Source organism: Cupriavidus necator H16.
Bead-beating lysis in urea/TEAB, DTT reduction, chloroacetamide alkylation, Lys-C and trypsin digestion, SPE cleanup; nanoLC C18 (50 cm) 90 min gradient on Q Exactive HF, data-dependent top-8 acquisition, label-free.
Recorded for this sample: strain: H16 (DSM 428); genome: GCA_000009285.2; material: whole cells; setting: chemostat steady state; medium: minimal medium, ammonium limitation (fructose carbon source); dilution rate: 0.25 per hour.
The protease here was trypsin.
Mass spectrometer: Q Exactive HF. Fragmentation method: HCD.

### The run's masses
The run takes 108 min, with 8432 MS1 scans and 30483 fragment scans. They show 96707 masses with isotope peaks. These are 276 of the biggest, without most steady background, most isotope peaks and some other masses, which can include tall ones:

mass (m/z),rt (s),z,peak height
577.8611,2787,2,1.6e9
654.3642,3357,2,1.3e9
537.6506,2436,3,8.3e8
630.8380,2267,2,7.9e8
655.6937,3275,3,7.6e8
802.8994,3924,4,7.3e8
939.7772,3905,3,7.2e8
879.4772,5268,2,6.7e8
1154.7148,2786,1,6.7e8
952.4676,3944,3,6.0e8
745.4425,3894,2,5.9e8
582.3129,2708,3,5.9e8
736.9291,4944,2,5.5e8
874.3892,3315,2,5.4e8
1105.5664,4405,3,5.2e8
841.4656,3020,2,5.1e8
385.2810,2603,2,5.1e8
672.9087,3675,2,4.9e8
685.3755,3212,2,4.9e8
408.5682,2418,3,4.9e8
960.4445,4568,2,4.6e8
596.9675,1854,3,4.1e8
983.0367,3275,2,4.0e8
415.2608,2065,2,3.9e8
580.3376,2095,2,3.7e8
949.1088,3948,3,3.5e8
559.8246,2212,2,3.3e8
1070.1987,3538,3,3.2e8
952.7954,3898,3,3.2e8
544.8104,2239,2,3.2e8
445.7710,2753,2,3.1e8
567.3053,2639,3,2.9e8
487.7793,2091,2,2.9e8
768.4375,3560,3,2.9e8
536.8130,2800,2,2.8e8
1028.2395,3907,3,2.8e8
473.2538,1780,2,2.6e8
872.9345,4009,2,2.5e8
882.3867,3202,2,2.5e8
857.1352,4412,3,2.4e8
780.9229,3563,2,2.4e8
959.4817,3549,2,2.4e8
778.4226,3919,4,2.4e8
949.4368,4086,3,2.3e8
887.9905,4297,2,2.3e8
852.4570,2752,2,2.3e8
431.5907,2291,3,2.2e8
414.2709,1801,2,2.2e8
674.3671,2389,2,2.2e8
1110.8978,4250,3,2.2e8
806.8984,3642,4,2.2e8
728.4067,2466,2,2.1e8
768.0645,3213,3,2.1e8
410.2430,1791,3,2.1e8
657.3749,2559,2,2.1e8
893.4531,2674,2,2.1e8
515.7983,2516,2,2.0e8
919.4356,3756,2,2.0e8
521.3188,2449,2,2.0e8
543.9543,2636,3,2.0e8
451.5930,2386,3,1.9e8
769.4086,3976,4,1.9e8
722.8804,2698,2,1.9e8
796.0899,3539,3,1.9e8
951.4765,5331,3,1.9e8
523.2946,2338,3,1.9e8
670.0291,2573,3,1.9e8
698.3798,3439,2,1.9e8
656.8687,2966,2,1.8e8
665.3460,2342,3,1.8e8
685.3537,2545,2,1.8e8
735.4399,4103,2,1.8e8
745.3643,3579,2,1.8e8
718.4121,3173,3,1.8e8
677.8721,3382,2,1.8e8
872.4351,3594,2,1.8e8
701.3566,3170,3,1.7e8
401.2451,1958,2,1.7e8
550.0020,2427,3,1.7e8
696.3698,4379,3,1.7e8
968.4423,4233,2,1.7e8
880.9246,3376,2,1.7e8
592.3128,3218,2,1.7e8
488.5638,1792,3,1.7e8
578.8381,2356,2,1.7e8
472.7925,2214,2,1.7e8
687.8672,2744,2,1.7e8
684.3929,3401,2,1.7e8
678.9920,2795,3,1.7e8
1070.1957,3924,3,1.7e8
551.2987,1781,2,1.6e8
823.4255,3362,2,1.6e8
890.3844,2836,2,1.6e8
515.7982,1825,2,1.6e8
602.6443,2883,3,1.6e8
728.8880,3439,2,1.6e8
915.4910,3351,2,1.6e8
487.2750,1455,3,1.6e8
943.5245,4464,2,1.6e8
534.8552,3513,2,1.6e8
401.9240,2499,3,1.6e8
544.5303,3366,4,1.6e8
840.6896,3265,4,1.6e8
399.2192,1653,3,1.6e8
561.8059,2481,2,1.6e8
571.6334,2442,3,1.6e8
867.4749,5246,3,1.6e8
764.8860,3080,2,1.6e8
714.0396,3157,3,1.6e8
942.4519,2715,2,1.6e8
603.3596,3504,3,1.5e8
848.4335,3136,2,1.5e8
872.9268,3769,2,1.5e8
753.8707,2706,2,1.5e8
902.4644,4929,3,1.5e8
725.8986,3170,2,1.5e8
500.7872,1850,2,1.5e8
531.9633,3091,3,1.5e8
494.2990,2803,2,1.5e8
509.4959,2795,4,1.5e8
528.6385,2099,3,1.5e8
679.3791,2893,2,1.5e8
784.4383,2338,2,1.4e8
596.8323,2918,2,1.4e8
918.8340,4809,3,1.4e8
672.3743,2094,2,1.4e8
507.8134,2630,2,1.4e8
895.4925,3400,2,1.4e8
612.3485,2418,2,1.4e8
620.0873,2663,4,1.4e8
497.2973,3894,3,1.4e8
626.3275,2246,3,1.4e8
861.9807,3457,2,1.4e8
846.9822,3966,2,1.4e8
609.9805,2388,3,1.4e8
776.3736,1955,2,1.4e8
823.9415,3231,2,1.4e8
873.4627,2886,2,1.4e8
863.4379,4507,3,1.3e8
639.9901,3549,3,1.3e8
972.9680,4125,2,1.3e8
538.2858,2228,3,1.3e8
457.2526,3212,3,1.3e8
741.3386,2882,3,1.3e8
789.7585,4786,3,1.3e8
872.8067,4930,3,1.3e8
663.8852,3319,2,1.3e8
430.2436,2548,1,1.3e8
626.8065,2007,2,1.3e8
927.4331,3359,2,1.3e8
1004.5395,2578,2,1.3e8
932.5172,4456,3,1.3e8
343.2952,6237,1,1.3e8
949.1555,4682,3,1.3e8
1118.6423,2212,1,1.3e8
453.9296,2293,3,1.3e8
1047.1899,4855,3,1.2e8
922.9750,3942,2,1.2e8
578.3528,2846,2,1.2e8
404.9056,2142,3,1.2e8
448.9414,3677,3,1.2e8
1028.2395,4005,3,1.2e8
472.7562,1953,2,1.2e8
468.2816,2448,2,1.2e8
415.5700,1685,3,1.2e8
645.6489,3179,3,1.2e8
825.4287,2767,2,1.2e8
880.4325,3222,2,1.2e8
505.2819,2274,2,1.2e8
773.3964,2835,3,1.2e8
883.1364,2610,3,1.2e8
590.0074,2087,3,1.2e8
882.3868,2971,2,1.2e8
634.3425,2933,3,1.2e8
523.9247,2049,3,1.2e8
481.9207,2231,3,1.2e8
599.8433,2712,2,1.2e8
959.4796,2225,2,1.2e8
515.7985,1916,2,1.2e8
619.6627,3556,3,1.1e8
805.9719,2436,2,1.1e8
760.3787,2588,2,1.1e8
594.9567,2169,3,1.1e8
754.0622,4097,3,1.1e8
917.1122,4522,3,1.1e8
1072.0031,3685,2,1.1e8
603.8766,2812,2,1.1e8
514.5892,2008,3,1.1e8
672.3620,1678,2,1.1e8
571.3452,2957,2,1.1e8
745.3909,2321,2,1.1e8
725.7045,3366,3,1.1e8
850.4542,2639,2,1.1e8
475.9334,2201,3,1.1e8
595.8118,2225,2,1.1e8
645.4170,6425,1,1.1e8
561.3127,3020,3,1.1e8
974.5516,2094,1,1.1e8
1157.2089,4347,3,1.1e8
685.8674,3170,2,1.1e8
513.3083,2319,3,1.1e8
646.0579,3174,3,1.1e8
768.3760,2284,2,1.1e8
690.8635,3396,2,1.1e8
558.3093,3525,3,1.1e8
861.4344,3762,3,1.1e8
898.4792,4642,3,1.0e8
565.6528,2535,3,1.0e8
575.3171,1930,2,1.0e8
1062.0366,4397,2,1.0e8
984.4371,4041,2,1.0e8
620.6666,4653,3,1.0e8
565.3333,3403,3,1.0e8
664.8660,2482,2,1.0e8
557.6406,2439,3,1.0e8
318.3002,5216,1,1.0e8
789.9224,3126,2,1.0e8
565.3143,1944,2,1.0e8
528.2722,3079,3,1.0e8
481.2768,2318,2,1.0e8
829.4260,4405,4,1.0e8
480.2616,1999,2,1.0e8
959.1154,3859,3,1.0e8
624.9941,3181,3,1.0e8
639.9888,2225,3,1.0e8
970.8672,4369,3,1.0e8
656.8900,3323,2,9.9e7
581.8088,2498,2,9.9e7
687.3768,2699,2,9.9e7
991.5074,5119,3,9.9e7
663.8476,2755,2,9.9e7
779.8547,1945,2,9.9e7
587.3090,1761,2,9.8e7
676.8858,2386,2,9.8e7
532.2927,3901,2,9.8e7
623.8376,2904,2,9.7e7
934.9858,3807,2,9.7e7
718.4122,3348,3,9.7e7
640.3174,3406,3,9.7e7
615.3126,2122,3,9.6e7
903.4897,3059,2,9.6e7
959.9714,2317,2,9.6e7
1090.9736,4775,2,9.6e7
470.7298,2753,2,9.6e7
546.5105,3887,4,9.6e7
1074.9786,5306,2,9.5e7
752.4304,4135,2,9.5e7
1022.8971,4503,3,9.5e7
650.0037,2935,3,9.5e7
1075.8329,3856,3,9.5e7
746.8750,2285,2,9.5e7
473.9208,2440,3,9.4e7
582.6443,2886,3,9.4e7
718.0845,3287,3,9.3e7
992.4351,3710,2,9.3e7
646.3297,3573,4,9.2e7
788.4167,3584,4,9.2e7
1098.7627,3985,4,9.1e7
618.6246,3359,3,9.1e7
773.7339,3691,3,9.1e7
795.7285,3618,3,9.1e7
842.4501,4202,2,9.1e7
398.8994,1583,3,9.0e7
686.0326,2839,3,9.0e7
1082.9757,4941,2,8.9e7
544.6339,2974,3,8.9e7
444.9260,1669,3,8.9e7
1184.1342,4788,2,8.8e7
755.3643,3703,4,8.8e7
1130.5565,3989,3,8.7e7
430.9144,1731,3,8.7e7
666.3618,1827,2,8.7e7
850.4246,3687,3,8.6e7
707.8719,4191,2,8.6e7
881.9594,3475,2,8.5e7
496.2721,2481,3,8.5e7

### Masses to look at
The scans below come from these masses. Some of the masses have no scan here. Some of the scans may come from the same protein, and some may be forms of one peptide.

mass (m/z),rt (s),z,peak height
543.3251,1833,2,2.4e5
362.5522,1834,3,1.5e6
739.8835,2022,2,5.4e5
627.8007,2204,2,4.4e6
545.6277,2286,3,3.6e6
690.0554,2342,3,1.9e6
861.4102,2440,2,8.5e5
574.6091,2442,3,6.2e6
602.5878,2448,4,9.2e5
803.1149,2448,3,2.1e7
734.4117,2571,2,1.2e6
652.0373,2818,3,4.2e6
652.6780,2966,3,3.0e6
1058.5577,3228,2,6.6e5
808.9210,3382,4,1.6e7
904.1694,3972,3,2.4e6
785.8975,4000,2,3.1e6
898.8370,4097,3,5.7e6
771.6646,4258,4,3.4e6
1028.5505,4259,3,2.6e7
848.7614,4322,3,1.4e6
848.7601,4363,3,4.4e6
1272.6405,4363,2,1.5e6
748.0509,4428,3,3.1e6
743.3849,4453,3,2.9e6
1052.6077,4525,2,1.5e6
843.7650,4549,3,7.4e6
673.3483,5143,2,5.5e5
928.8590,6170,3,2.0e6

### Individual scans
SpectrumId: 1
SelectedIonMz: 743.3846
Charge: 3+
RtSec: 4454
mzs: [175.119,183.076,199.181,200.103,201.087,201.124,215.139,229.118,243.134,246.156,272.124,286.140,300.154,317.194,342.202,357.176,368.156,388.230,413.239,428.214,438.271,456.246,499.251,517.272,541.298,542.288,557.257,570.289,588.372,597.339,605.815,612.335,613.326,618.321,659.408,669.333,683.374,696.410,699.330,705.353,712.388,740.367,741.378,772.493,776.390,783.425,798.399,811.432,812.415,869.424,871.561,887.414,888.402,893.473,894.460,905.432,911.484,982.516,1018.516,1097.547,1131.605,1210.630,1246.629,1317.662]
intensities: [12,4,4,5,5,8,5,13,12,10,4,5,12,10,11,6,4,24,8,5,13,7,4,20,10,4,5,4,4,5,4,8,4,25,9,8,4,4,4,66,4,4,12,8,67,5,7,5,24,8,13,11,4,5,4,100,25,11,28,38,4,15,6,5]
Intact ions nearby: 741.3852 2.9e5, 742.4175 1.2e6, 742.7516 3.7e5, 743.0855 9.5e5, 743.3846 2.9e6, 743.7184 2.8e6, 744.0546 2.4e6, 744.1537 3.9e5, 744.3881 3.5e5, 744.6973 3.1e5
Proposed sequence: LDLAQAEAVADLIEASTEAAAR (confidence 0.99)
Peaks accounted for: y1 = 175.12, int. AE-H2O = 183.08, int. AE = 201.09, a2 = 201.12, int. IE-CO = 215.14, b2 = 229.12, int. IE = 243.13, y2 = 246.16, int. AEA = 272.12, int. VAD = 286.14, int. DLA = 300.15, y3 = 317.19, b3 = 342.20, int. AVAD = 357.18, y4 = 388.23, b4 = 413.24, int. DLAQ = 428.21, y5 = 517.27, b5 = 541.30, b6 = 612.34, y6 = 618.32, y7 = 705.35, b7 = 741.38, y8 = 776.39, b8 = 812.42, y9-H2O = 887.41, y9-NH3 = 888.40, b9-H2O = 893.47, b9-NH3 = 894.46, y9 = 905.43, b9 = 911.48, b10 = 982.52, y10 = 1018.52, b11 = 1097.55, y11 = 1131.61, b12 = 1210.63, y12 = 1246.63, y13 = 1317.66
Likely interfering peptide: QAGGAVLVDVEDTVVLATVVAAK [z=3] - b2 = 200.10, y6 = 588.37, b7 = 597.34, y7 = 659.41, y8 = 772.49, b9 = 811.43, y9 = 871.56

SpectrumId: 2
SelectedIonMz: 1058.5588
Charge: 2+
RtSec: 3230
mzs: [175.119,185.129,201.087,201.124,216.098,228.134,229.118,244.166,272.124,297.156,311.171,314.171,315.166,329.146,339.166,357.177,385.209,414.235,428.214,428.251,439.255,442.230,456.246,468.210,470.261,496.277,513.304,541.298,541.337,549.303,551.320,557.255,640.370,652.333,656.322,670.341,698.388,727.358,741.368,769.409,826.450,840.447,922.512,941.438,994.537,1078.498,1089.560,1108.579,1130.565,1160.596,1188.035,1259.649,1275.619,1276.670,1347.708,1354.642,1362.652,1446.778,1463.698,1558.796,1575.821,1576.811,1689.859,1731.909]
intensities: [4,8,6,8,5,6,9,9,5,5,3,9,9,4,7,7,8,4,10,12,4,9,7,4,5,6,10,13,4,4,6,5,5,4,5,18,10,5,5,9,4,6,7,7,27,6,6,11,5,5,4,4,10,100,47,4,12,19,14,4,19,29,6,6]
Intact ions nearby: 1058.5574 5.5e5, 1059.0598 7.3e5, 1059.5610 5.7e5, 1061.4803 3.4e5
Proposed sequence: LAEAGVEVAPANPAQFGSFIK (confidence 0.99)
Peaks accounted for: b2 = 185.13, int. AE = 201.09, int. VE-CO = 201.12, int. AGV = 228.13, int. VE = 229.12, int. AEA = 272.12, int. PAQ = 297.16, b3 = 314.17, int. AEAG = 329.15, int. EAGV = 357.18, b4 = 385.21, a5 = 414.24, b5 = 442.23, a6 = 513.30, b6 = 541.30, y5 = 551.32, b7-H2O = 652.33, b7 = 670.34, y6 = 698.39, b8 = 769.41, y7 = 826.45, b9 = 840.45, y9 = 994.54, y10 = 1108.58, y12-NH3 = 1259.65, y12 = 1276.67, y13 = 1347.71, y14 = 1446.78, y15-NH3 = 1558.80, y15 = 1575.82, y15 iso1 = 1576.81, y17 = 1731.91

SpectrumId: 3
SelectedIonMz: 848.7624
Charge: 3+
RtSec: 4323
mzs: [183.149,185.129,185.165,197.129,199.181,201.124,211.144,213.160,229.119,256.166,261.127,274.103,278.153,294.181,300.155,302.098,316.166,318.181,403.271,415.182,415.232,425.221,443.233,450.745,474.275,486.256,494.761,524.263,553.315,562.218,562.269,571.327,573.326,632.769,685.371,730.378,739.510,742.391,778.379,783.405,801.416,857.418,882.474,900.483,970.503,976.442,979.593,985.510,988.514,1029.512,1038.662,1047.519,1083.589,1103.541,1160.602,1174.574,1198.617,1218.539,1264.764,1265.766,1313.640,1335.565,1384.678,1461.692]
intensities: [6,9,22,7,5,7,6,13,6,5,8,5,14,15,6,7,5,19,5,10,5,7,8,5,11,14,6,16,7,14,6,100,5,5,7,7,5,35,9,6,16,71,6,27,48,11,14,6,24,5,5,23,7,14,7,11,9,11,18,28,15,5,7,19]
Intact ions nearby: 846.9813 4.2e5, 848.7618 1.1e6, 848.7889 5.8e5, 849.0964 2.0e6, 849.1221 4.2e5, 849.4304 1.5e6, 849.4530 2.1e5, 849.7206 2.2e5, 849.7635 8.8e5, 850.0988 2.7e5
Proposed sequence: LVGDTPFAVM(ox)LADDLIDGNPPVMK (confidence 0.99)
Peaks accounted for: int. LA = 185.13, a2 = 185.17, int. PV = 197.13, int. DL-CO = 201.12, b2 = 213.16, int. DL = 229.12, y2-NH3 = 261.13, int. GDT = 274.10, y2 = 278.15, int. PPV = 294.18, int. LAD = 300.16, int. ADD = 302.10, int. PFA = 316.17, int. FAV = 318.18, int. LADD = 415.18, int. PFAV = 415.23, int. PPVM = 425.22, y4 = 474.28, b5 = 486.26, int. PFAVM(ox) = 562.27, y5 = 571.33, y6 = 685.37, b7 = 730.38, y7 = 742.39, b8-H2O = 783.41, b8 = 801.42, y8 = 857.42, b9-H2O = 882.47, b9 = 900.48, y9 = 970.50, b10-H2O = 1029.51, b10 = 1047.52, y10 = 1083.59, b11 = 1160.60, y11 = 1198.62, y12 = 1313.64, y13 = 1384.68, b14 = 1461.69

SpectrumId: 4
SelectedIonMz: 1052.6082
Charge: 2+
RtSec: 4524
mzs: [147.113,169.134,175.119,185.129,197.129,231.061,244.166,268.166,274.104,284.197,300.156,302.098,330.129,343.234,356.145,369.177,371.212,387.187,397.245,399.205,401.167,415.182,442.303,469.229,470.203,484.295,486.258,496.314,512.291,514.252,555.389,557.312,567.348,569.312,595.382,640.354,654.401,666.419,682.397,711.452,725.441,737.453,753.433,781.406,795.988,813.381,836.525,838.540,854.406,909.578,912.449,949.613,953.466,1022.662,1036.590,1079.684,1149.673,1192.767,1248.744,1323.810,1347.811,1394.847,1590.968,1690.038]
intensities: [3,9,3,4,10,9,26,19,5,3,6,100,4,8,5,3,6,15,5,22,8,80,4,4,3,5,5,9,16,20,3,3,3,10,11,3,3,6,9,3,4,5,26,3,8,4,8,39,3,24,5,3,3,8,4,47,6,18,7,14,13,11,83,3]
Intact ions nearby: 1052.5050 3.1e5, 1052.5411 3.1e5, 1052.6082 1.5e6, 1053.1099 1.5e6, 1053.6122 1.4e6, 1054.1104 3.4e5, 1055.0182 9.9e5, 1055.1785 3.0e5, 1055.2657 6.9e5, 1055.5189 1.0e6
Proposed sequence: DDALVPVAMIGLAPSVIVVPK (confidence 0.99)
Peaks accounted for: y1 = 147.11, int. VP-CO = 169.13, int. AL = 185.13, int. VP = 197.13, b2 = 231.06, y2 = 244.17, int. PVA = 268.17, a3 = 274.10, int. ALV = 284.20, int. DAL = 300.16, b3 = 302.10, y3 = 343.23, a4 = 387.19, int. PSVI = 397.25, int. PVAM = 399.21, b4 = 415.18, y4 = 442.30, a5 = 486.26, int. PSVIV = 496.31, int. PVAMI = 512.29, b5 = 514.25, y5 = 555.39, int. PVAMIG = 569.31, int. PSVIVV = 595.38, b8 = 781.41, y16^2+ = 795.99, y8 = 838.54, y9 = 909.58, b9 = 912.45, y10 = 1022.66, y11 = 1079.68, y12 = 1192.77, y13 = 1323.81, y14 = 1394.85, y16 = 1590.97, y17 = 1690.04

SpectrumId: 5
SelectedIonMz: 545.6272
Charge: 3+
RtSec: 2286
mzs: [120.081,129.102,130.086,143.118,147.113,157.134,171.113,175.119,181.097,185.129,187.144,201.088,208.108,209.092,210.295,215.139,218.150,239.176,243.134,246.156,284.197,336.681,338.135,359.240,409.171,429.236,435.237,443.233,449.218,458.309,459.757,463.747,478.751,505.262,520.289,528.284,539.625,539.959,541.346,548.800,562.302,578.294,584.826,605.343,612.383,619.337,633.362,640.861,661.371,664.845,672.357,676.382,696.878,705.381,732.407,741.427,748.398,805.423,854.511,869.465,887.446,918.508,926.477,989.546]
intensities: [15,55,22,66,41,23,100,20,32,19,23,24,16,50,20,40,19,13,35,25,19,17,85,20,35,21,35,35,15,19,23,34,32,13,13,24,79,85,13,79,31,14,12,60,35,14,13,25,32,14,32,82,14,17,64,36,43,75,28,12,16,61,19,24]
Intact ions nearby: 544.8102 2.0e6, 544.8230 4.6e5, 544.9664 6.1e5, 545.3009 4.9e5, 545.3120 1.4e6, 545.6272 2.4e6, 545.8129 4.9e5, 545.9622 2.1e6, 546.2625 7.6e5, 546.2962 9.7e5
Proposed sequence: QPEALGLGHAVLC(cam)AAK (confidence 0.99)
Peaks accounted for: y1-H2O = 129.10, y1-NH3 = 130.09, y1 = 147.11, int. AL-CO = 157.13, int. AL = 185.13, int. EA = 201.09, b2-H2O = 208.11, b2-NH3 = 209.09, y2 = 218.15, b3-NH3 = 338.14, b4-NH3 = 409.17, y8^2+ = 435.24, b9-H2O^2+ = 443.23, y4 = 449.22, y9^2+ = 463.75, b10-H2O^2+ = 478.75, y10^2+ = 520.29, b11-H2O^2+ = 528.28, parent-H2O^3+ = 539.63, parent-H2O^3+ iso1 = 539.96, y11^2+ = 548.80, y5 = 562.30, b6-H2O = 578.29, b12-H2O^2+ = 584.83, y12^2+ = 605.34, y13^2+ = 640.86, y6 = 661.37, b13-H2O^2+ = 664.85, y14^2+ = 705.38, y7 = 732.41, b8-H2O = 748.40, y8 = 869.47
Likely interfering peptide: VALEAM(ox)VLAR [z=2] - b2 = 171.11, y1 = 175.12, y2 = 246.16, b3 = 284.20, y3 = 359.24, y4 = 458.31, y6 = 676.38, y7 = 805.42, y8 = 918.51, y9 = 989.55

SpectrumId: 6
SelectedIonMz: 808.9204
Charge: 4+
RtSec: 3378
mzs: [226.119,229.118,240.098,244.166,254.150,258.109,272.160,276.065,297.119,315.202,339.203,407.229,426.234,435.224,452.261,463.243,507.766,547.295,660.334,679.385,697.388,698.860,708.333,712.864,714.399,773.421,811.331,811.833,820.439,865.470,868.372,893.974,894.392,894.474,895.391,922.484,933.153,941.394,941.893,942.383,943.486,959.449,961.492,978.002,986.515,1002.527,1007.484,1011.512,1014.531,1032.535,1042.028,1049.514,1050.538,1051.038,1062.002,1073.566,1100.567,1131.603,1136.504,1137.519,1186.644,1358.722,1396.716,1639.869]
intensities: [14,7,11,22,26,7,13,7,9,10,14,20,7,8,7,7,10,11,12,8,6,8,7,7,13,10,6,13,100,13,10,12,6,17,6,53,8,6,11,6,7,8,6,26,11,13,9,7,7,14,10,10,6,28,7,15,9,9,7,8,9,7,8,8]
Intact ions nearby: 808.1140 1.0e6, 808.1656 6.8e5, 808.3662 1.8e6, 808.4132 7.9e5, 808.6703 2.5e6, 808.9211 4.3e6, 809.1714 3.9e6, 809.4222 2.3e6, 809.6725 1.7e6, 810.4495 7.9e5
Proposed sequence: ISAYPQLSTAVEQGFPDLQIAHWAGVHAPK as its M+1 isotope (confidence 0.99)
Peaks accounted for: int. PQ = 226.12, int. VE = 229.12, int. EQ-H2O = 240.10, y2 = 244.17, b3-H2O = 254.15, int. EQ = 258.11, b3 = 272.16, y3 = 315.20, int. PQL = 339.20, a4 = 407.23, int. PQLS = 426.23, b4 = 435.22, y4 = 452.26, y15^3+ = 547.30, b6 = 660.33, y7 = 679.39, y13^2+ = 714.40, b7 = 773.42, y15^2+ = 820.44, y8 = 865.47, y16^2+ = 893.97, y16^2+ iso1 = 894.47, y17^2+ = 922.48, y26^3+ = 933.15, b9-H2O = 943.49, b9 = 961.49, y18-NH3^2+ = 978.00, y18^2+ = 986.52, y9 = 1002.53, b10-H2O = 1014.53, b10 = 1032.54, y19-H2O^2+ = 1042.03, y19^2+ = 1051.04, y10 = 1073.57, y20^2+ = 1100.57, b11 = 1131.60, y11 = 1186.64, y15 = 1639.87

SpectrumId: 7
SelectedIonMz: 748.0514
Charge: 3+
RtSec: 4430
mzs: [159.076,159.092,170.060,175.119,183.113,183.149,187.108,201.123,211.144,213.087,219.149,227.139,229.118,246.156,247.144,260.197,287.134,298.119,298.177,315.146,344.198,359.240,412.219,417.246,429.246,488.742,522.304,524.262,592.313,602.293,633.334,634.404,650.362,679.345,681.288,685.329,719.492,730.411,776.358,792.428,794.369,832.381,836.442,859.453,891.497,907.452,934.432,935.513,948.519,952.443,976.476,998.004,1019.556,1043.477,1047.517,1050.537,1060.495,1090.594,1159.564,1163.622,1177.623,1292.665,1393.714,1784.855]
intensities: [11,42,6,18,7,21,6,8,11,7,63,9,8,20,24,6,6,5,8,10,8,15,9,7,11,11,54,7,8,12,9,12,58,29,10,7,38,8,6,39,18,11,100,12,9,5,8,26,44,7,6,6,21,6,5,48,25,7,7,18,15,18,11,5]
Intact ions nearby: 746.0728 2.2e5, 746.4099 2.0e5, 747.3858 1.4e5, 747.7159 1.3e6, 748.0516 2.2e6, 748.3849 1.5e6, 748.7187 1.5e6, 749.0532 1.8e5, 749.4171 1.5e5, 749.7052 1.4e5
Proposed sequence: SAPDGYTFLISAAGVISNSMIK (confidence 0.99)
Peaks accounted for: b2 = 159.08, y2 = 260.20, y5 = 592.31, y6 = 679.35, y7 = 792.43, y8 = 891.50, b9-H2O = 934.43, y9 = 948.52, b9 = 952.44, y10 = 1019.56, b10-H2O = 1047.52, y11 = 1090.59, y12 = 1177.62

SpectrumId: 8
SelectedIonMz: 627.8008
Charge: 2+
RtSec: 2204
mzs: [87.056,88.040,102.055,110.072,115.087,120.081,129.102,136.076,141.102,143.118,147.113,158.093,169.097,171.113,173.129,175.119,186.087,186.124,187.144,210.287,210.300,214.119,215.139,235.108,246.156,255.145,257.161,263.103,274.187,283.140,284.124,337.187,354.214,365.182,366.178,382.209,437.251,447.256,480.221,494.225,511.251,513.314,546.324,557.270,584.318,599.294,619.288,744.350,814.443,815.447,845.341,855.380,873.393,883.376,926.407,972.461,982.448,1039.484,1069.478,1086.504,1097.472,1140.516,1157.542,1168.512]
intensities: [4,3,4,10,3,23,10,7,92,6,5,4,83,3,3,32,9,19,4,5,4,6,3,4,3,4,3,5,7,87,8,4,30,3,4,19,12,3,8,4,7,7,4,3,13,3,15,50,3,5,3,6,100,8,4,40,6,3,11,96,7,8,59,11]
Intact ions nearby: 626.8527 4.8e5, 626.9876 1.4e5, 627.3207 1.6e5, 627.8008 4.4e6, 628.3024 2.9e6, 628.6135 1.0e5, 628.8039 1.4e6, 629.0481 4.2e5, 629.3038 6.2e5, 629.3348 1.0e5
Proposed sequence: PANVEC(cam)FYVR (confidence 0.99)
Peaks accounted for: imm. N = 87.06, imm. E = 102.06, imm. F = 120.08, imm. Y = 136.08, a2 = 141.10, y1-NH3 = 158.09, b2 = 169.10, y1 = 175.12, int. AN = 186.09, int. NV-CO = 186.12, int. NV = 214.12, a3 = 255.15, y2-NH3 = 257.16, y2 = 274.19, b3 = 283.14, a4 = 354.21, b4-NH3 = 365.18, b4 = 382.21, y3 = 437.25, b5-NH3 = 494.23, b5 = 511.25, y4 = 584.32, parent-NH3^2+ = 619.29, y5 = 744.35, y6-H2O = 855.38, y6 = 873.39, y7 = 972.46, y8-NH3 = 1069.48, y8 = 1086.50, y9-NH3 = 1140.52, y9 = 1157.54

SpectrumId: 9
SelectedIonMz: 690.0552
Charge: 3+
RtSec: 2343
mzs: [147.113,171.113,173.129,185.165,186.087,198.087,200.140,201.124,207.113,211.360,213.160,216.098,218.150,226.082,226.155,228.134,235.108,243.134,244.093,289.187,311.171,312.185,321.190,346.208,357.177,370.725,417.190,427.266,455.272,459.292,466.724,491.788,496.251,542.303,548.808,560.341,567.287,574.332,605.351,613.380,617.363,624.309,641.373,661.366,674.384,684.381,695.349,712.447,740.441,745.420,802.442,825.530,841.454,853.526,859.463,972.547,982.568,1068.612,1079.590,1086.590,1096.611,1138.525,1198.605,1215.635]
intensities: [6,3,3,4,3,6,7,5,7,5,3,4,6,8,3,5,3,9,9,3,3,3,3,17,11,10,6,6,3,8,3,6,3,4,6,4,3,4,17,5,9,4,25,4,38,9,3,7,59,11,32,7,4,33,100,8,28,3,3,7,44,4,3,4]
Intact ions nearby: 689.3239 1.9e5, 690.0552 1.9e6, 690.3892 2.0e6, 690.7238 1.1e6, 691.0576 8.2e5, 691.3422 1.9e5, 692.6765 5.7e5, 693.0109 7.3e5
Proposed sequence: RLGQSVVIENLGGAGGTIGAAK (confidence 0.99)
Peaks accounted for: y1 = 147.11, int. LG = 171.11, int. VI-CO = 185.17, int. GQ = 186.09, int. QS-H2O = 198.09, y2-H2O = 200.14, y2-NH3 = 201.12, int. VI = 213.16, int. QS = 216.10, y2 = 218.15, int. EN-H2O = 226.08, int. NL = 228.13, int. IE = 243.13, int. EN = 244.09, y3 = 289.19, b6-H2O^2+ = 312.19, b6^2+ = 321.19, y4 = 346.21, int. IEN = 357.18, b7^2+ = 370.73, b8^2+ = 427.27, b4 = 455.27, y5 = 459.29, b9^2+ = 491.79, b5 = 542.30, b10^2+ = 548.81, y6 = 560.34, b11^2+ = 605.35, a6 = 613.38, y7 = 617.36, b6 = 641.37, y8 = 674.38, parent-NH3^3+ = 684.38, a7 = 712.45, b7 = 740.44, y9 = 745.42, y10 = 802.44, a8 = 825.53, y11-H2O = 841.45, b8 = 853.53, y11 = 859.46, y12 = 972.55, b9 = 982.57, a10 = 1068.61, b10-NH3 = 1079.59, y13 = 1086.59, b10 = 1096.61, y14-NH3 = 1198.61, y14 = 1215.64

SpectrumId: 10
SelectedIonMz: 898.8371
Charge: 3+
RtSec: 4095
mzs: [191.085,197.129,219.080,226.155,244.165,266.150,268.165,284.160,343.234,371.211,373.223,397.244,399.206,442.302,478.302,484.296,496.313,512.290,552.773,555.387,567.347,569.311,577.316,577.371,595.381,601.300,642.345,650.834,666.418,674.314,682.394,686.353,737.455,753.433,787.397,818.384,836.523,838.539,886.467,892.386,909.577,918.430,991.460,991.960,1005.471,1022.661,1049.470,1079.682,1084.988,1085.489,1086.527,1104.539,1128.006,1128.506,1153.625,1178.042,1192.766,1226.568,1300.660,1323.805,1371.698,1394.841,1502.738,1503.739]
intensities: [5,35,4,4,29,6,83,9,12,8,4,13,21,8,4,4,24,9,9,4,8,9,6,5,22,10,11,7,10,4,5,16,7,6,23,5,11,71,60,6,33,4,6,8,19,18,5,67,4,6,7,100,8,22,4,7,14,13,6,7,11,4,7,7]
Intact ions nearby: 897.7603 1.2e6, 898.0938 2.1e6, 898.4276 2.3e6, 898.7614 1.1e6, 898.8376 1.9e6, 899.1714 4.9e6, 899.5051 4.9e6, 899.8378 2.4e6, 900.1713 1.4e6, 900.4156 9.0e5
Relative to scan 4, this peptide measures about 590.29 Da heavier. Recurring here: scan 4's y5, y8, y9, y10, y11, y12, y13 and y14. Moved by the same mass: that scan's b3 to 892.39 (b8 here), b4 to 1005.47 (b9 here), b5 to 1104.54 (b10 here), b8 to 1371.70 (b13 here), b9 to 1502.74 (b14 here).
Proposed sequence: SMPFKDDALVPVAMIGLAPSVIVVPK (confidence 0.99)
Peaks accounted for: a2 = 191.09, int. VP = 197.13, b2 = 219.08, y2-H2O = 226.16, y2 = 244.17, int. PSV-H2O = 266.15, int. PVA = 268.17, int. PSV = 284.16, y3 = 343.23, int. PFK = 373.22, int. PSVI = 397.24, int. PVAM = 399.21, y4 = 442.30, int. PSVIV = 496.31, int. PVAMI = 512.29, b10^2+ = 552.77, y5 = 555.39, int. PVAMIG = 569.31, int. PSVIVV = 595.38, b11^2+ = 601.30, b12^2+ = 650.83, int. PFKDDA = 674.31, b13^2+ = 686.35, y8 = 838.54, b8 = 892.39, y9 = 909.58, b9 = 1005.47, y10 = 1022.66, y11 = 1079.68, b10-H2O = 1086.53, b10 = 1104.54, y12 = 1192.77, b12 = 1300.66, y13 = 1323.81, b13 = 1371.70, y14 = 1394.84, b14 = 1502.74, b14 iso1 = 1503.74

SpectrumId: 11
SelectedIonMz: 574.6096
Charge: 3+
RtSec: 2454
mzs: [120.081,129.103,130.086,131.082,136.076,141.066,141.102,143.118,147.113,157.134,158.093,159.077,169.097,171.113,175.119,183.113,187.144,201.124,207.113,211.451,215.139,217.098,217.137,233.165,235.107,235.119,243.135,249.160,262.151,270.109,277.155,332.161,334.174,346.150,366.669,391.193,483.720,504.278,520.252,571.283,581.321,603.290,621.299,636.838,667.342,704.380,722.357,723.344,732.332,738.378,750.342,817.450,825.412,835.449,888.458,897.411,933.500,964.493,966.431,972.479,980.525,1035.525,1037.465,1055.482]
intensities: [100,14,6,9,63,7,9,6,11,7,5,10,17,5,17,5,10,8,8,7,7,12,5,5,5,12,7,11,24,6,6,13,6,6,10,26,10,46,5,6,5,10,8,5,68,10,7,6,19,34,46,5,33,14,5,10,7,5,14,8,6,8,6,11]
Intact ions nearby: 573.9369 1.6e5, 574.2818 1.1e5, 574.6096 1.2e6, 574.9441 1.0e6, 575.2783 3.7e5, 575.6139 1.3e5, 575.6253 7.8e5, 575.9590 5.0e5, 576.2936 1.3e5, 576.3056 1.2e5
Proposed sequence: HPEVGTEFSAYLESR (confidence 0.99)
Peaks accounted for: imm. F = 120.08, int. GT-CO = 131.08, imm. Y = 136.08, int. GT-H2O = 141.07, y1-NH3 = 158.09, int. GT = 159.08, y1 = 175.12, int. FS-CO = 207.11, int. LE-CO = 215.14, int. FS-H2O = 217.10, int. FS = 235.11, b2 = 235.12, int. LE = 243.14, int. YL-CO = 249.16, y2 = 262.15, int. YL = 277.16, y5^2+ = 334.17, b3-H2O = 346.15, b7-H2O^2+ = 366.67, y3 = 391.19, b9-H2O^2+ = 483.72, y4 = 504.28, b5 = 520.25, b6-H2O = 603.29, b6 = 621.30, y5 = 667.34, b7-H2O = 732.33, y6 = 738.38, b7 = 750.34, y7 = 825.41, b8 = 897.41, b9-H2O = 966.43, y8 = 972.48, b10-H2O = 1037.47, b10 = 1055.48

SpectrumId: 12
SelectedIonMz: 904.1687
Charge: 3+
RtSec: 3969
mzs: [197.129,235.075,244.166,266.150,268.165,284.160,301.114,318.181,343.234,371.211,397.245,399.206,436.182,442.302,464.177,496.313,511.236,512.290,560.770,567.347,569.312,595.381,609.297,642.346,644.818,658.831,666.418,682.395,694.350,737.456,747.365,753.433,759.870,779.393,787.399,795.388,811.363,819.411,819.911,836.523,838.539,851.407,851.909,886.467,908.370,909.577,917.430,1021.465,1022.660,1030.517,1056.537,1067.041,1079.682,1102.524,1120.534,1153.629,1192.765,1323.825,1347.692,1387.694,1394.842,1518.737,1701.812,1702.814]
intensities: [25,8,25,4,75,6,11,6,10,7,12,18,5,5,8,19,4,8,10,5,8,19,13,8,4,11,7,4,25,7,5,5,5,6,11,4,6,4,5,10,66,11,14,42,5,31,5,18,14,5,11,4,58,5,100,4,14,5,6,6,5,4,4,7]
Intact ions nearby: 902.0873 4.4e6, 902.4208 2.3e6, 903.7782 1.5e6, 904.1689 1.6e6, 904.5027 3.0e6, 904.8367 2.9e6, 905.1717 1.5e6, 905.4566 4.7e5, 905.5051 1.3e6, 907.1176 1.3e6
Compared with scan 10, this peptide measures about 15.99 Da heavier. Recurring here: that scan's y3, y4, y8, y9, y10, y11, y12 and y14. Shifted by that mass, divided by the ion's charge: scan 10's b2 to 235.08, b9 to 1021.47, b10 to 1120.53, b10^2+ to 560.77, b11^2+ to 609.30.
Proposed sequence: SM(ox)PFKDDALVPVAMIGLAPSVIVVPK (confidence 0.99)
Peaks accounted for: int. VP = 197.13, b2 = 235.08, y2 = 244.17, int. PSV-H2O = 266.15, int. PVA = 268.17, int. PSV = 284.16, y3 = 343.23, int. PSVI = 397.25, int. PVAM = 399.21, y4 = 442.30, int. PSVIV = 496.31, b9^2+ = 511.24, int. PVAMI = 512.29, b10^2+ = 560.77, int. PVAMIG = 569.31, int. PSVIVV = 595.38, b11^2+ = 609.30, b12^2+ = 658.83, b13^2+ = 694.35, b14^2+ = 759.87, y8 = 838.54, y9 = 909.58, b9 = 1021.47, y10 = 1022.66, b10-CH4SO = 1056.54, y11 = 1079.68, b10-H2O = 1102.52, b10 = 1120.53, y12 = 1192.77, b13 = 1387.69, y14 = 1394.84, b14 = 1518.74

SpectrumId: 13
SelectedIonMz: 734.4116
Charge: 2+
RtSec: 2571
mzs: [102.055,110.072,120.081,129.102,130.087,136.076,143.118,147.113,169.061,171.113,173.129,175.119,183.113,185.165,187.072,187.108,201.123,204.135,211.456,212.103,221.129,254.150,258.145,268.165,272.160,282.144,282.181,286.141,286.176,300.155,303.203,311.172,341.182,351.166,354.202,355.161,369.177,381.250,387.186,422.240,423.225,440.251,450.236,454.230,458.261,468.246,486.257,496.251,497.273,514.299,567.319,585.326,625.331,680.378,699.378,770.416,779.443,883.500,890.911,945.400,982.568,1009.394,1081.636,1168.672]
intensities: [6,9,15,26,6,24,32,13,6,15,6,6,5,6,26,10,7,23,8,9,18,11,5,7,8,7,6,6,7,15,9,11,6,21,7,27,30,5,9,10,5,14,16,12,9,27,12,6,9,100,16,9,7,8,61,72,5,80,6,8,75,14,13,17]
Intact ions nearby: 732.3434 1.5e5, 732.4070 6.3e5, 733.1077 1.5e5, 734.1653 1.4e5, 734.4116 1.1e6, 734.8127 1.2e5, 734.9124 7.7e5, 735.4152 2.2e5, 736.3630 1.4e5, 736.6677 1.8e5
Proposed sequence: EGLSVVLAGQPNVGK (confidence 0.99)
Peaks accounted for: a1 = 102.06, y1-H2O = 129.10, y1-NH3 = 130.09, int. GL-CO = 143.12, y1 = 147.11, b2-H2O = 169.06, int. GL = 171.11, int. LS-CO = 173.13, int. LS-H2O = 183.11, b2 = 187.07, y2-NH3 = 187.11, int. LS = 201.12, y2 = 204.14, int. PN = 212.10, int. GLS = 258.15, a3 = 272.16, b3-H2O = 282.14, y3-NH3 = 286.18, b3 = 300.16, y3 = 303.20, int. PNV = 311.17, b4-H2O = 369.18, b4 = 387.19, a5 = 458.26, b5-H2O = 468.25, b5 = 486.26, y5-NH3 = 497.27, y5 = 514.30, b6-H2O = 567.32, b6 = 585.33, y6-NH3 = 625.33, y7 = 699.38, y8 = 770.42, y9 = 883.50, y10 = 982.57, y11 = 1081.64, y12 = 1168.67

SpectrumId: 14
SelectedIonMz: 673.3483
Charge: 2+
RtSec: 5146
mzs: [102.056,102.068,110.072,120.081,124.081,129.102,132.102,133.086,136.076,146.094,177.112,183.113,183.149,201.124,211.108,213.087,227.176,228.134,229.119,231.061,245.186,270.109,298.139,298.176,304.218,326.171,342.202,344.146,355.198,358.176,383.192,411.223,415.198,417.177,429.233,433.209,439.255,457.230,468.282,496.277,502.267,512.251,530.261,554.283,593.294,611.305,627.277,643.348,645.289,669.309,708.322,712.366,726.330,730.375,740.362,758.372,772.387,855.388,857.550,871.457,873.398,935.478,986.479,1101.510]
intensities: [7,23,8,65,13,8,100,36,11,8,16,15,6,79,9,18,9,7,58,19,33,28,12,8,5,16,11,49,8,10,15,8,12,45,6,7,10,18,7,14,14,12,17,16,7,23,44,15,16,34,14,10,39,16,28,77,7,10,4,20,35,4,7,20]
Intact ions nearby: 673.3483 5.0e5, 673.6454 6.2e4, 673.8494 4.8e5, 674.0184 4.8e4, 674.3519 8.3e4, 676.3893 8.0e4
Proposed sequence: EVFGPDLLDDLL (confidence 0.99)
Peaks accounted for: a1 = 102.06, imm. F = 120.08, y1 = 132.10, a2 = 201.12, b2-H2O = 211.11, int. PD = 213.09, y2-H2O = 227.18, b2 = 229.12, int. DD = 231.06, y2 = 245.19, int. GPD = 270.11, int. PDL = 326.17, y3-H2O = 342.20, int. LDD = 344.15, b3-H2O = 358.18, int. GPDL = 383.19, b4-H2O = 415.20, int. FGPD = 417.18, b4 = 433.21, int. PDLL = 439.26, y4-H2O = 457.23, a5 = 502.27, b5-H2O = 512.25, b5 = 530.26, int. PDLLD = 554.28, b6-H2O = 627.28, b6 = 645.29, int. PDLLDD = 669.31, a7 = 730.38, b7-H2O = 740.36, b7 = 758.37, b8 = 871.46, b9 = 986.48, b10 = 1101.51

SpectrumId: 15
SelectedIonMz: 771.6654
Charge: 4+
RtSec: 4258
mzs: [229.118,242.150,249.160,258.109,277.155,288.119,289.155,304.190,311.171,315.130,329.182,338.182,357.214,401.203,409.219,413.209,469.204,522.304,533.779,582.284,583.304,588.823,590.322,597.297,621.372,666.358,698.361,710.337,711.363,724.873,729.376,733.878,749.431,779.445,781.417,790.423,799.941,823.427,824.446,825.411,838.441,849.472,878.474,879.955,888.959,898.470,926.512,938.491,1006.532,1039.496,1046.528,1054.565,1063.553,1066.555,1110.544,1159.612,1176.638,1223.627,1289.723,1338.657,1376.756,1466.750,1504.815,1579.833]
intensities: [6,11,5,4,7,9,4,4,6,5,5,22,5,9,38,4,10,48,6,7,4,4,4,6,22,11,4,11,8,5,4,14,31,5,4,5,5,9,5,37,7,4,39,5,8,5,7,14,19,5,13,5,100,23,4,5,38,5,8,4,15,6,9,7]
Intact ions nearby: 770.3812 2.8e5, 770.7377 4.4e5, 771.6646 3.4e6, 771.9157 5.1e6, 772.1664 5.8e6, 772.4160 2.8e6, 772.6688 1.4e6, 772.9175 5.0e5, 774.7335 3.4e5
Proposed sequence: DLKPGAGGELQLTDAIQSLLGQEQVLAYR (confidence 0.99)
Peaks accounted for: b2 = 229.12, int. LQ = 242.15, int. QE = 258.11, int. TDA = 288.12, b7-H2O^2+ = 311.17, int. GQE = 315.13, int. IQS = 329.18, y2 = 338.18, b3 = 357.21, int. LTDA = 401.20, y3 = 409.22, b9^2+ = 413.21, int. PGAGGE = 469.20, y4 = 522.30, b11^2+ = 533.78, y10^2+ = 588.82, b12^2+ = 590.32, y5 = 621.37, b14^2+ = 698.36, b15-H2O^2+ = 724.87, b15^2+ = 733.88, y6 = 749.43, b16-H2O^2+ = 781.42, b16^2+ = 790.42, b9 = 825.41, y7 = 878.47, b18-H2O^2+ = 888.96, b10 = 938.49, y8 = 1006.53, y9-NH3 = 1046.53, y9 = 1063.55, b11 = 1066.56, y10-NH3 = 1159.61, y10 = 1176.64, b24-NH3^2+ = 1223.63, y11 = 1289.72, y12 = 1376.76, b15 = 1466.75, y13 = 1504.82, b16 = 1579.83

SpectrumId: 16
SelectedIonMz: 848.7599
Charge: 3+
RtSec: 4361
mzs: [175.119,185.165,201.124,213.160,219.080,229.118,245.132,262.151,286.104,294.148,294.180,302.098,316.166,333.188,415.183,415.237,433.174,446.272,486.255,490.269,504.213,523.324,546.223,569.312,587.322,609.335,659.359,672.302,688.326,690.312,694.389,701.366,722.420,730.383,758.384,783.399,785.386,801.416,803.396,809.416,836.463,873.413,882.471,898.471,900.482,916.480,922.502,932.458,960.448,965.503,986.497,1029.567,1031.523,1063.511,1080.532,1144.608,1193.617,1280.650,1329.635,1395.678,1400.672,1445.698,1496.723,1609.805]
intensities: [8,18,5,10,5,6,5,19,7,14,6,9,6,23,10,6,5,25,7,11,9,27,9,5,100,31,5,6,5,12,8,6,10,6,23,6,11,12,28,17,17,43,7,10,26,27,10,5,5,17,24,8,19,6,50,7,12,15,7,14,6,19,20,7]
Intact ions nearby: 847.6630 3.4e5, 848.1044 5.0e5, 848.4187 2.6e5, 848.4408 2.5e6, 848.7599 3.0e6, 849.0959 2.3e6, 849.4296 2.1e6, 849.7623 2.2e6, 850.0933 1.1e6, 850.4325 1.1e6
The same precursor as scan 3. A modification may sit on another residue here, which would move the fragments between the two sites. The peaks in common include that scan's b2, b5, b7, b8 and b9.
Proposed sequence: LVGDTPFAVMLADDLIDGNPPVM(ox)K (confidence 0.99)
Peaks accounted for: a2 = 185.17, int. DL-CO = 201.12, b2 = 213.16, int. DL = 229.12, int. ML = 245.13, y2 = 294.15, int. PPV = 294.18, int. ADD = 302.10, int. PFA = 316.17, int. LADD = 415.18, int. PFAV = 415.24, b5 = 486.26, y4 = 490.27, y5-CH4SO = 523.32, y5 = 587.32, int. PFAVML = 659.36, y7-CH4SO = 694.39, y6 = 701.37, b7 = 730.38, y7 = 758.38, b8-H2O = 783.40, b8 = 801.42, y8-CH4SO = 809.42, y8 = 873.41, b9-H2O = 882.47, b9 = 900.48, y9-CH4SO = 922.50, y9 = 986.50, b10 = 1031.52, y20^2+ = 1080.53, b11 = 1144.61, y12 = 1329.64, y13 = 1400.67, b14 = 1445.70, y14-NH3 = 1496.72

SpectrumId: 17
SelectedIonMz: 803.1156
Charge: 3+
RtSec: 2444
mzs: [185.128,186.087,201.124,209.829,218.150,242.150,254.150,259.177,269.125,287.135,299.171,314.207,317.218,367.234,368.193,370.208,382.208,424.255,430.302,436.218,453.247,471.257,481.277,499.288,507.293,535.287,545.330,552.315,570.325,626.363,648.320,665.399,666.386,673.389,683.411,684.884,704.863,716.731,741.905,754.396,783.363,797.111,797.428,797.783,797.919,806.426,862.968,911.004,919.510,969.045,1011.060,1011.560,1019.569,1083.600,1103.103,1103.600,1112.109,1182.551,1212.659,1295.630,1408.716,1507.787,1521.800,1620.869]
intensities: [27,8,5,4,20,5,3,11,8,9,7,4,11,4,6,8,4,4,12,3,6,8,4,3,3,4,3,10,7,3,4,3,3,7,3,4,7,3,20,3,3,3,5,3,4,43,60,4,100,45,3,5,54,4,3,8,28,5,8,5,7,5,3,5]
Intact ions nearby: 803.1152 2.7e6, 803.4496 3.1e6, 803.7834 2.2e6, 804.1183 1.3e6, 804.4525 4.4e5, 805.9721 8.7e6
Proposed sequence: ALGQTVLIENRPGAGGTVGADIVAK (confidence 0.99)
Peaks accounted for: b2 = 185.13, int. GQ = 186.09, y2-NH3 = 201.12, y2 = 218.15, b3 = 242.15, int. GQT-H2O = 269.13, int. GQT = 287.14, int. LGQ = 299.17, int. TVL = 314.21, y3 = 317.22, b4 = 370.21, y4 = 430.30, b5-H2O = 453.25, b5 = 471.26, y5 = 545.33, b6-H2O = 552.32, b6 = 570.33, b7-H2O = 665.40, b7-NH3 = 666.39, y7 = 673.39, b7 = 683.41, y15^2+ = 684.88, y16^2+ = 741.91, parent-H2O^3+ = 797.11, y17-NH3^2+ = 797.92, y17^2+ = 806.43, y18^2+ = 862.97, y19-NH3^2+ = 911.00, y19^2+ = 919.51, y20^2+ = 969.05, y21-NH3^2+ = 1011.06, y21-NH3^2+ iso1 = 1011.56, y21^2+ = 1019.57, y22^2+ = 1083.60, y23-H2O^2+ = 1103.10, y23-NH3^2+ = 1103.60, y23^2+ = 1112.11, y14 = 1212.66

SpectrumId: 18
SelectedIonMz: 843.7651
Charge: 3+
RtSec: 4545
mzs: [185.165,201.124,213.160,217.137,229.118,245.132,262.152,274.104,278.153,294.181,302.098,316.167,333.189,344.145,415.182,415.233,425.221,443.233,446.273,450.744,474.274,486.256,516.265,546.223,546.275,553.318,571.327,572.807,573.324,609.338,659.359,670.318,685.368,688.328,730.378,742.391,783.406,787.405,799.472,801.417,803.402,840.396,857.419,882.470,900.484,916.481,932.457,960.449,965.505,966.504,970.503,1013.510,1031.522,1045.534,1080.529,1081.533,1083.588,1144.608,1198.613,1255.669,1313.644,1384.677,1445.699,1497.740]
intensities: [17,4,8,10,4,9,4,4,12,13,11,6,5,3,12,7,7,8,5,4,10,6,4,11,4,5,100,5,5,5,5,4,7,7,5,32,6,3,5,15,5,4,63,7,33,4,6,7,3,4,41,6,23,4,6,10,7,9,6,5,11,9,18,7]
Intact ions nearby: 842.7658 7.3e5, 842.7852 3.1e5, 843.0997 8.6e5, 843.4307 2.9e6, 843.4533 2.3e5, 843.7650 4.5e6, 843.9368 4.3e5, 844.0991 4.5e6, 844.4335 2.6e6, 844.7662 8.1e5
Proposed sequence: LVGDTPFAVMLADDLIDGNPPVMK as its M+1 isotope (confidence 0.99)
Peaks accounted for: a2 = 185.17, int. DL-CO = 201.12, b2 = 213.16, int. ML-CO = 217.14, int. DL = 229.12, int. ML = 245.13, int. GDT = 274.10, y2 = 278.15, int. PPV = 294.18, int. ADD = 302.10, int. PFA = 316.17, int. DDL = 344.15, int. LADD = 415.18, int. PFAV = 415.23, int. PPVM = 425.22, y4 = 474.27, b5 = 486.26, int. PFAVM = 546.28, y5 = 571.33, int. PFAVML = 659.36, y6 = 685.37, b7 = 730.38, y7 = 742.39, b8-H2O = 783.41, b8 = 801.42, y8-NH3 = 840.40, y8 = 857.42, b9-H2O = 882.47, b9 = 900.48, y9 = 970.50, b10-H2O = 1013.51, b10 = 1031.52, y10 = 1083.59, b11 = 1144.61, y11 = 1198.61, y12 = 1313.64, y13 = 1384.68, b14 = 1445.70

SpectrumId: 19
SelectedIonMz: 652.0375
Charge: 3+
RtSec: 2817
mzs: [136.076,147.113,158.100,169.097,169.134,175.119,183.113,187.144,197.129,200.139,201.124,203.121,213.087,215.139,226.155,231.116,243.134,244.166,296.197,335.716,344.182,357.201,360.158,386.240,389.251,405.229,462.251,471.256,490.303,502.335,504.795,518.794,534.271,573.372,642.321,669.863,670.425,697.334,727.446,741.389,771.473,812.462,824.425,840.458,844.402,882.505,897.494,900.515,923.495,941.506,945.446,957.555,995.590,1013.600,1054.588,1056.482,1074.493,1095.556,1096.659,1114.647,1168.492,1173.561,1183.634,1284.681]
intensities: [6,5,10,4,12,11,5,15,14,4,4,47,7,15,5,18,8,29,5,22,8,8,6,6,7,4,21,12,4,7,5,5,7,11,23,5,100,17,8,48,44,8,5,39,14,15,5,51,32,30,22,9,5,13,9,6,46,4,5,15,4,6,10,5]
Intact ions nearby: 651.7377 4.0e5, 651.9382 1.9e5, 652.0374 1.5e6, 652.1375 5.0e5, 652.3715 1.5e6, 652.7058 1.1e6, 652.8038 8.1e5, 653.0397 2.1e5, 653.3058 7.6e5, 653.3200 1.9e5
Proposed sequence: ALREGDVVTLETPALTLR (confidence 0.99)
Peaks accounted for: int. PA = 169.10, y1 = 175.12, int. VT-H2O = 183.11, int. TL-CO = 187.14, int. TL-H2O = 197.13, int. VT = 201.12, int. TL = 215.14, int. LE = 243.13, y6^2+ = 335.72, int. TLE = 344.18, y7^2+ = 386.24, y3 = 389.25, b9-H2O^2+ = 462.25, b9^2+ = 471.26, y4 = 502.34, b10-H2O^2+ = 518.79, y5 = 573.37, b6 = 642.32, y6 = 670.43, b7 = 741.39, y7 = 771.47, a8 = 812.46, b8 = 840.46, y8-H2O = 882.51, y8 = 900.52, b9-H2O = 923.50, b9 = 941.51, y9-H2O = 995.59, y9 = 1013.60, b10 = 1054.59, y10 = 1114.65, b11 = 1183.63, b12 = 1284.68

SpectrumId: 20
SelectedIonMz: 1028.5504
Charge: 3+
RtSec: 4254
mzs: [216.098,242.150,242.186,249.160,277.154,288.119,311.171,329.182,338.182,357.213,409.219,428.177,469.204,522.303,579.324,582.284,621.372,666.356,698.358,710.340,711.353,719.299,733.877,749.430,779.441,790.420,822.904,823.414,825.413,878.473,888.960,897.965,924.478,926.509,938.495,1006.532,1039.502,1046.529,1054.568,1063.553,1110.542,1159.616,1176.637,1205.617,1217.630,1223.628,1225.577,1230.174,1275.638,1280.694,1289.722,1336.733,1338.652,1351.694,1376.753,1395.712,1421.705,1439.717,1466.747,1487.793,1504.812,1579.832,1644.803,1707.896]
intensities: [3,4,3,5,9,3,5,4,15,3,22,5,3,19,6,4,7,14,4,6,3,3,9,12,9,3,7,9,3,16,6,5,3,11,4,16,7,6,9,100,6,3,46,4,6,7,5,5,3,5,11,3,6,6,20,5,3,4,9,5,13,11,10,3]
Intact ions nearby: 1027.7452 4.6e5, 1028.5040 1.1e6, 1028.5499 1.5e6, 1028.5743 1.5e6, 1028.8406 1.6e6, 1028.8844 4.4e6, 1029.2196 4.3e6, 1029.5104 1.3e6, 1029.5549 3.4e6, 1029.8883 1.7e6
Same neutral mass as scan 15, in a different charge state and at about the same time. Recurring here: that scan's y6, y7, y8, y9, y10, y11, y12 and y13.
Proposed sequence: DLKPGAGGELQLTDAIQSLLGQEQVLAYR (confidence 0.99)
Peaks accounted for: int. QS = 216.10, int. LQ = 242.15, int. LK = 242.19, int. TDA = 288.12, b7-H2O^2+ = 311.17, int. IQS = 329.18, y2 = 338.18, b3 = 357.21, y3 = 409.22, int. PGAGGE = 469.20, y4 = 522.30, y5 = 621.37, b14^2+ = 698.36, b15^2+ = 733.88, y6 = 749.43, b16^2+ = 790.42, b9 = 825.41, y7 = 878.47, b18-H2O^2+ = 888.96, b18^2+ = 897.97, b10 = 938.50, y8 = 1006.53, y9-NH3 = 1046.53, y9 = 1063.55, y10-NH3 = 1159.62, y10 = 1176.64, b24-NH3^2+ = 1223.63, b13 = 1280.69, y11 = 1289.72, y12 = 1376.75, b14 = 1395.71, b15 = 1466.75, y13-NH3 = 1487.79, y13 = 1504.81, b16 = 1579.83, b17 = 1707.90
Likely interfering peptide: YLLPDVETM(ox)FLTPSDQYQFISGTFVR [z=3] - b2 = 277.15, y5 = 579.32, y6 = 666.36, y7 = 779.44, y8 = 926.51, y9 = 1054.57, y10 = 1217.63, b10 = 1225.58, b12 = 1439.72, y14 = 1644.80

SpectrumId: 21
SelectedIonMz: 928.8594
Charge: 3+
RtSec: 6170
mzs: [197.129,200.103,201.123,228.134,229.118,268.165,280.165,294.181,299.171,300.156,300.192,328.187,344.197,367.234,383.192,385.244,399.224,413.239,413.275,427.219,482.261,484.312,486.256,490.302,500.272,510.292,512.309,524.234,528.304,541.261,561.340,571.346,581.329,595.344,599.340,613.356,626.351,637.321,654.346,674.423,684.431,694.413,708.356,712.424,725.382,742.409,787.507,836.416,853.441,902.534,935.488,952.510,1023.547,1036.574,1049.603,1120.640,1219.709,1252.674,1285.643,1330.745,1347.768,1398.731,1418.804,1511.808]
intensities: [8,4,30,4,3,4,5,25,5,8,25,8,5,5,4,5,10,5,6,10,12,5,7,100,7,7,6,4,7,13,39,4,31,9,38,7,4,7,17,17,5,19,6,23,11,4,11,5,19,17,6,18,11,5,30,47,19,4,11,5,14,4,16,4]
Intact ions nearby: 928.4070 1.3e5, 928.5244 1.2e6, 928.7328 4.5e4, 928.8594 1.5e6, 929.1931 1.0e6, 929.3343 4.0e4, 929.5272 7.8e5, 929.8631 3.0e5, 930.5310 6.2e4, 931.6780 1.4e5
Proposed sequence: TVVLDAIPTVENLAQVAFDILAPVFK as its M+1 isotope (confidence 0.99)
Peaks accounted for: y3^2+ = 197.13, int. AQ = 200.10, b2 = 201.12, int. NL = 228.13, int. LD = 229.12, int. APV = 268.17, y2 = 294.18, int. NLA = 299.17, int. LDA = 300.16, b3 = 300.19, int. VLD = 328.19, int. PVF = 344.20, int. VLDA = 399.22, int. LDAI = 413.24, b4 = 413.28, int. PTVE = 427.22, y4 = 490.30, b5-H2O = 510.29, b5 = 528.30, int. PTVEN = 541.26, y5 = 561.34, a6 = 571.35, b6-H2O = 581.33, b6 = 599.34, int. PTVENL = 654.35, y6 = 674.42, a7 = 684.43, b7-H2O = 694.41, b7 = 712.42, y7 = 787.51, y8 = 902.53, y19^2+ = 1036.57, y9 = 1049.60, y10 = 1120.64, y11 = 1219.71, b12 = 1252.67, y12-NH3 = 1330.75, y12 = 1347.77, y13 = 1418.80

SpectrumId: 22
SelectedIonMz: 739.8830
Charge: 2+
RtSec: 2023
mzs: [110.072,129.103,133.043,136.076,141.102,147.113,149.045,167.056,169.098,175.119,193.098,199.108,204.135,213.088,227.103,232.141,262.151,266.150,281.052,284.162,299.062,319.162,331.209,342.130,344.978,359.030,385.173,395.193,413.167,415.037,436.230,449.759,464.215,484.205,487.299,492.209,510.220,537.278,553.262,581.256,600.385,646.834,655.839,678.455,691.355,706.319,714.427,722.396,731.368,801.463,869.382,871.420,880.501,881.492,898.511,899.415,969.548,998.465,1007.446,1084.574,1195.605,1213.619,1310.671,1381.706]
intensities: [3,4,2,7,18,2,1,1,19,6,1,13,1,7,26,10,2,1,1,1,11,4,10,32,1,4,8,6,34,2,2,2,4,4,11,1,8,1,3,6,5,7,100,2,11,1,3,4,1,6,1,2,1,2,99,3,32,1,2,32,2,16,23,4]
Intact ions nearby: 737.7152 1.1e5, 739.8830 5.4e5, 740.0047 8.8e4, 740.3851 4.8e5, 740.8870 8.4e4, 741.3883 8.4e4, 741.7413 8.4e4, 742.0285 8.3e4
Proposed sequence: PAPEDAPSNLGVVGR (confidence 0.99)
Peaks accounted for: a2 = 141.10, b2 = 169.10, y1 = 175.12, int. PE-CO = 199.11, int. PE = 227.10, y2 = 232.14, b3 = 266.15, y3 = 331.21, int. PED = 342.13, b4 = 395.19, int. APED = 413.17, y9^2+ = 449.76, y5 = 487.30, b5-H2O = 492.21, b5 = 510.22, a6 = 553.26, b6 = 581.26, y6 = 600.39, y13-H2O^2+ = 646.83, y13^2+ = 655.84, y14^2+ = 691.36, y7 = 714.43, parent-NH3^2+ = 731.37, y8 = 801.46, y9-H2O = 880.50, y9-NH3 = 881.49, y9 = 898.51, y10 = 969.55, y11 = 1084.57, y12-H2O = 1195.61, y12 = 1213.62, y13 = 1310.67, y14 = 1381.71

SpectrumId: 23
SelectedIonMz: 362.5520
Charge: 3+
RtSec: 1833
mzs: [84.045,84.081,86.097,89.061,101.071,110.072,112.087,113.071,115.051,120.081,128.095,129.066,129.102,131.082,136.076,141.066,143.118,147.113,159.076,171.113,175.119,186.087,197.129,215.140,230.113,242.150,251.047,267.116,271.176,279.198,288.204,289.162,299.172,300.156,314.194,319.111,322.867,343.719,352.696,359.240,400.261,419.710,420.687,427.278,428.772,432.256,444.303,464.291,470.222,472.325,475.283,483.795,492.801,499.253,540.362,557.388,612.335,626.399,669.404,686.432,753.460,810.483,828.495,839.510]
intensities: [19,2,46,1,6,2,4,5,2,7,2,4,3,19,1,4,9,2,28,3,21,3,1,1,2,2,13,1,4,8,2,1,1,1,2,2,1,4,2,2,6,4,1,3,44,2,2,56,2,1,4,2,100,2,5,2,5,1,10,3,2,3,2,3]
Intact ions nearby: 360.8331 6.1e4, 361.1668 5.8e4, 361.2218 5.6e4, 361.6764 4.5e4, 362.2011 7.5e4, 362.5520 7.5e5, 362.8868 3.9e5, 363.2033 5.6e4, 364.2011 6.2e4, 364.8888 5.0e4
Proposed sequence: TGAGIELLRR (confidence 0.99)
Peaks accounted for: imm. E-H2O = 84.05, imm. L/I = 86.10, int. GA-CO = 101.07, imm. R-NH3 = 112.09, int. GA = 129.07, a2 = 131.08, b2-H2O = 141.07, int. GI-CO = 143.12, b2 = 159.08, int. GI = 171.11, y1 = 175.12, int. GAG = 186.09, b3 = 230.11, int. AGI = 242.15, y4^2+ = 279.20, int. GAGI = 299.17, int. GIE = 300.16, y2-NH3 = 314.19, y5^2+ = 343.72, y6^2+ = 400.26, y3-NH3 = 427.28, y7^2+ = 428.77, y3 = 444.30, y8^2+ = 464.29, y9-H2O^2+ = 483.80, y9^2+ = 492.80, y4-NH3 = 540.36, y4 = 557.39, y5-NH3 = 669.40, y5 = 686.43, y7-NH3 = 839.51

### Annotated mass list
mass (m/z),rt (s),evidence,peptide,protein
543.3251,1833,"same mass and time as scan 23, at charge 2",TGAGIELLRR,mnmE
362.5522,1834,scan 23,TGAGIELLRR,mnmE
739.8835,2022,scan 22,PAPEDAPSNLGVVGR,galU
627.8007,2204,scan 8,PANVEC(cam)FYVR,galU
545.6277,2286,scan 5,QPEALGLGHAVLC(cam)AAK,galU
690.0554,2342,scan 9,RLGQSVVIENLGGAGGTIGAAK,Probable extra-cytoplasmic solute receptor (Q0KFH8)
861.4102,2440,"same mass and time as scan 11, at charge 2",HPEVGTEFSAYLESR,galU
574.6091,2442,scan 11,HPEVGTEFSAYLESR,galU
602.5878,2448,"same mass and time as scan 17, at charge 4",ALGQTVLIENRPGAGGTVGADIVAK,Probable extra-cytoplasmic solute receptor (Q0JZP1)
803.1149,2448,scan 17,ALGQTVLIENRPGAGGTVGADIVAK,Probable extra-cytoplasmic solute receptor (Q0JZP1)
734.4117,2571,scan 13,EGLSVVLAGQPNVGK,mnmE
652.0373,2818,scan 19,ALREGDVVTLETPALTLR,gloB2
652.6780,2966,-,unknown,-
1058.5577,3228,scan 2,LAEAGVEVAPANPAQFGSFIK,Probable extra-cytoplasmic solute receptor (Q0KFH8)
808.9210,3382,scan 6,ISAYPQLSTAVEQGFPDLQIAHWAGVHAPK as its M+1 isotope,Probable extra-cytoplasmic solute receptor (Q0JZP1)
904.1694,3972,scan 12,SM(ox)PFKDDALVPVAMIGLAPSVIVVPK,Probable extra-cytoplasmic solute receptor (Q0JZP1)
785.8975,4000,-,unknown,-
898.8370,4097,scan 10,SMPFKDDALVPVAMIGLAPSVIVVPK,Probable extra-cytoplasmic solute receptor (Q0JZP1)
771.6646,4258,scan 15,DLKPGAGGELQLTDAIQSLLGQEQVLAYR,galU
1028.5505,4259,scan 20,DLKPGAGGELQLTDAIQSLLGQEQVLAYR,galU
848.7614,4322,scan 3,LVGDTPFAVM(ox)LADDLIDGNPPVMK,galU
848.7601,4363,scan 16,LVGDTPFAVMLADDLIDGNPPVM(ox)K,galU
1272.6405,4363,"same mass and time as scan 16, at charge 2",LVGDTPFAVMLADDLIDGNPPVM(ox)K,galU
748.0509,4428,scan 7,SAPDGYTFLISAAGVISNSMIK,Probable extra-cytoplasmic solute receptor (Q0JZP1)
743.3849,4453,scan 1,LDLAQAEAVADLIEASTEAAAR,mnmE
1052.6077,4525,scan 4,DDALVPVAMIGLAPSVIVVPK,Probable extra-cytoplasmic solute receptor (Q0JZP1)
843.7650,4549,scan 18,LVGDTPFAVMLADDLIDGNPPVMK as its M+1 isotope,galU
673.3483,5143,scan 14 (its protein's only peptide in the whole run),EVFGPDLLDDLL,hmp2 (rests on one peptide)
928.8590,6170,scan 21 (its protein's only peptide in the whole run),TVVLDAIPTVENLAQVAFDILAPVFK as its M+1 isotope,ptpS (rests on one peptide)

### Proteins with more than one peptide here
- Scans 1, 13 and 23: 3 peptides of tRNA modification GTPase MnmE (mnmE, Q0KFG6). These scans cover residues 125-146, 219-233 and 381-390 of its 475 residues.
- Scans 2 and 9: 2 peptides of Probable extra-cytoplasmic solute receptor (H16_A0091, Q0KFH8). These scans cover residues 56-77 and 285-305 of its 322 residues.
- Scans 3, 5, 8, 11, 15, 16, 18, 20 and 22: 6 peptides of UTP--glucose-1-phosphate uridylyltransferase (galU, Q0K840). These scans cover residues 96-145, 194-208, 221-249 and 274-288 of its 296 residues.
- Scans 4, 6, 7, 10, 12 and 17: 5 peptides of Probable extra-cytoplasmic solute receptor (H16_B2001, Q0JZP1). These scans cover residues 60-106, 108-133 and 230-259 of its 324 residues.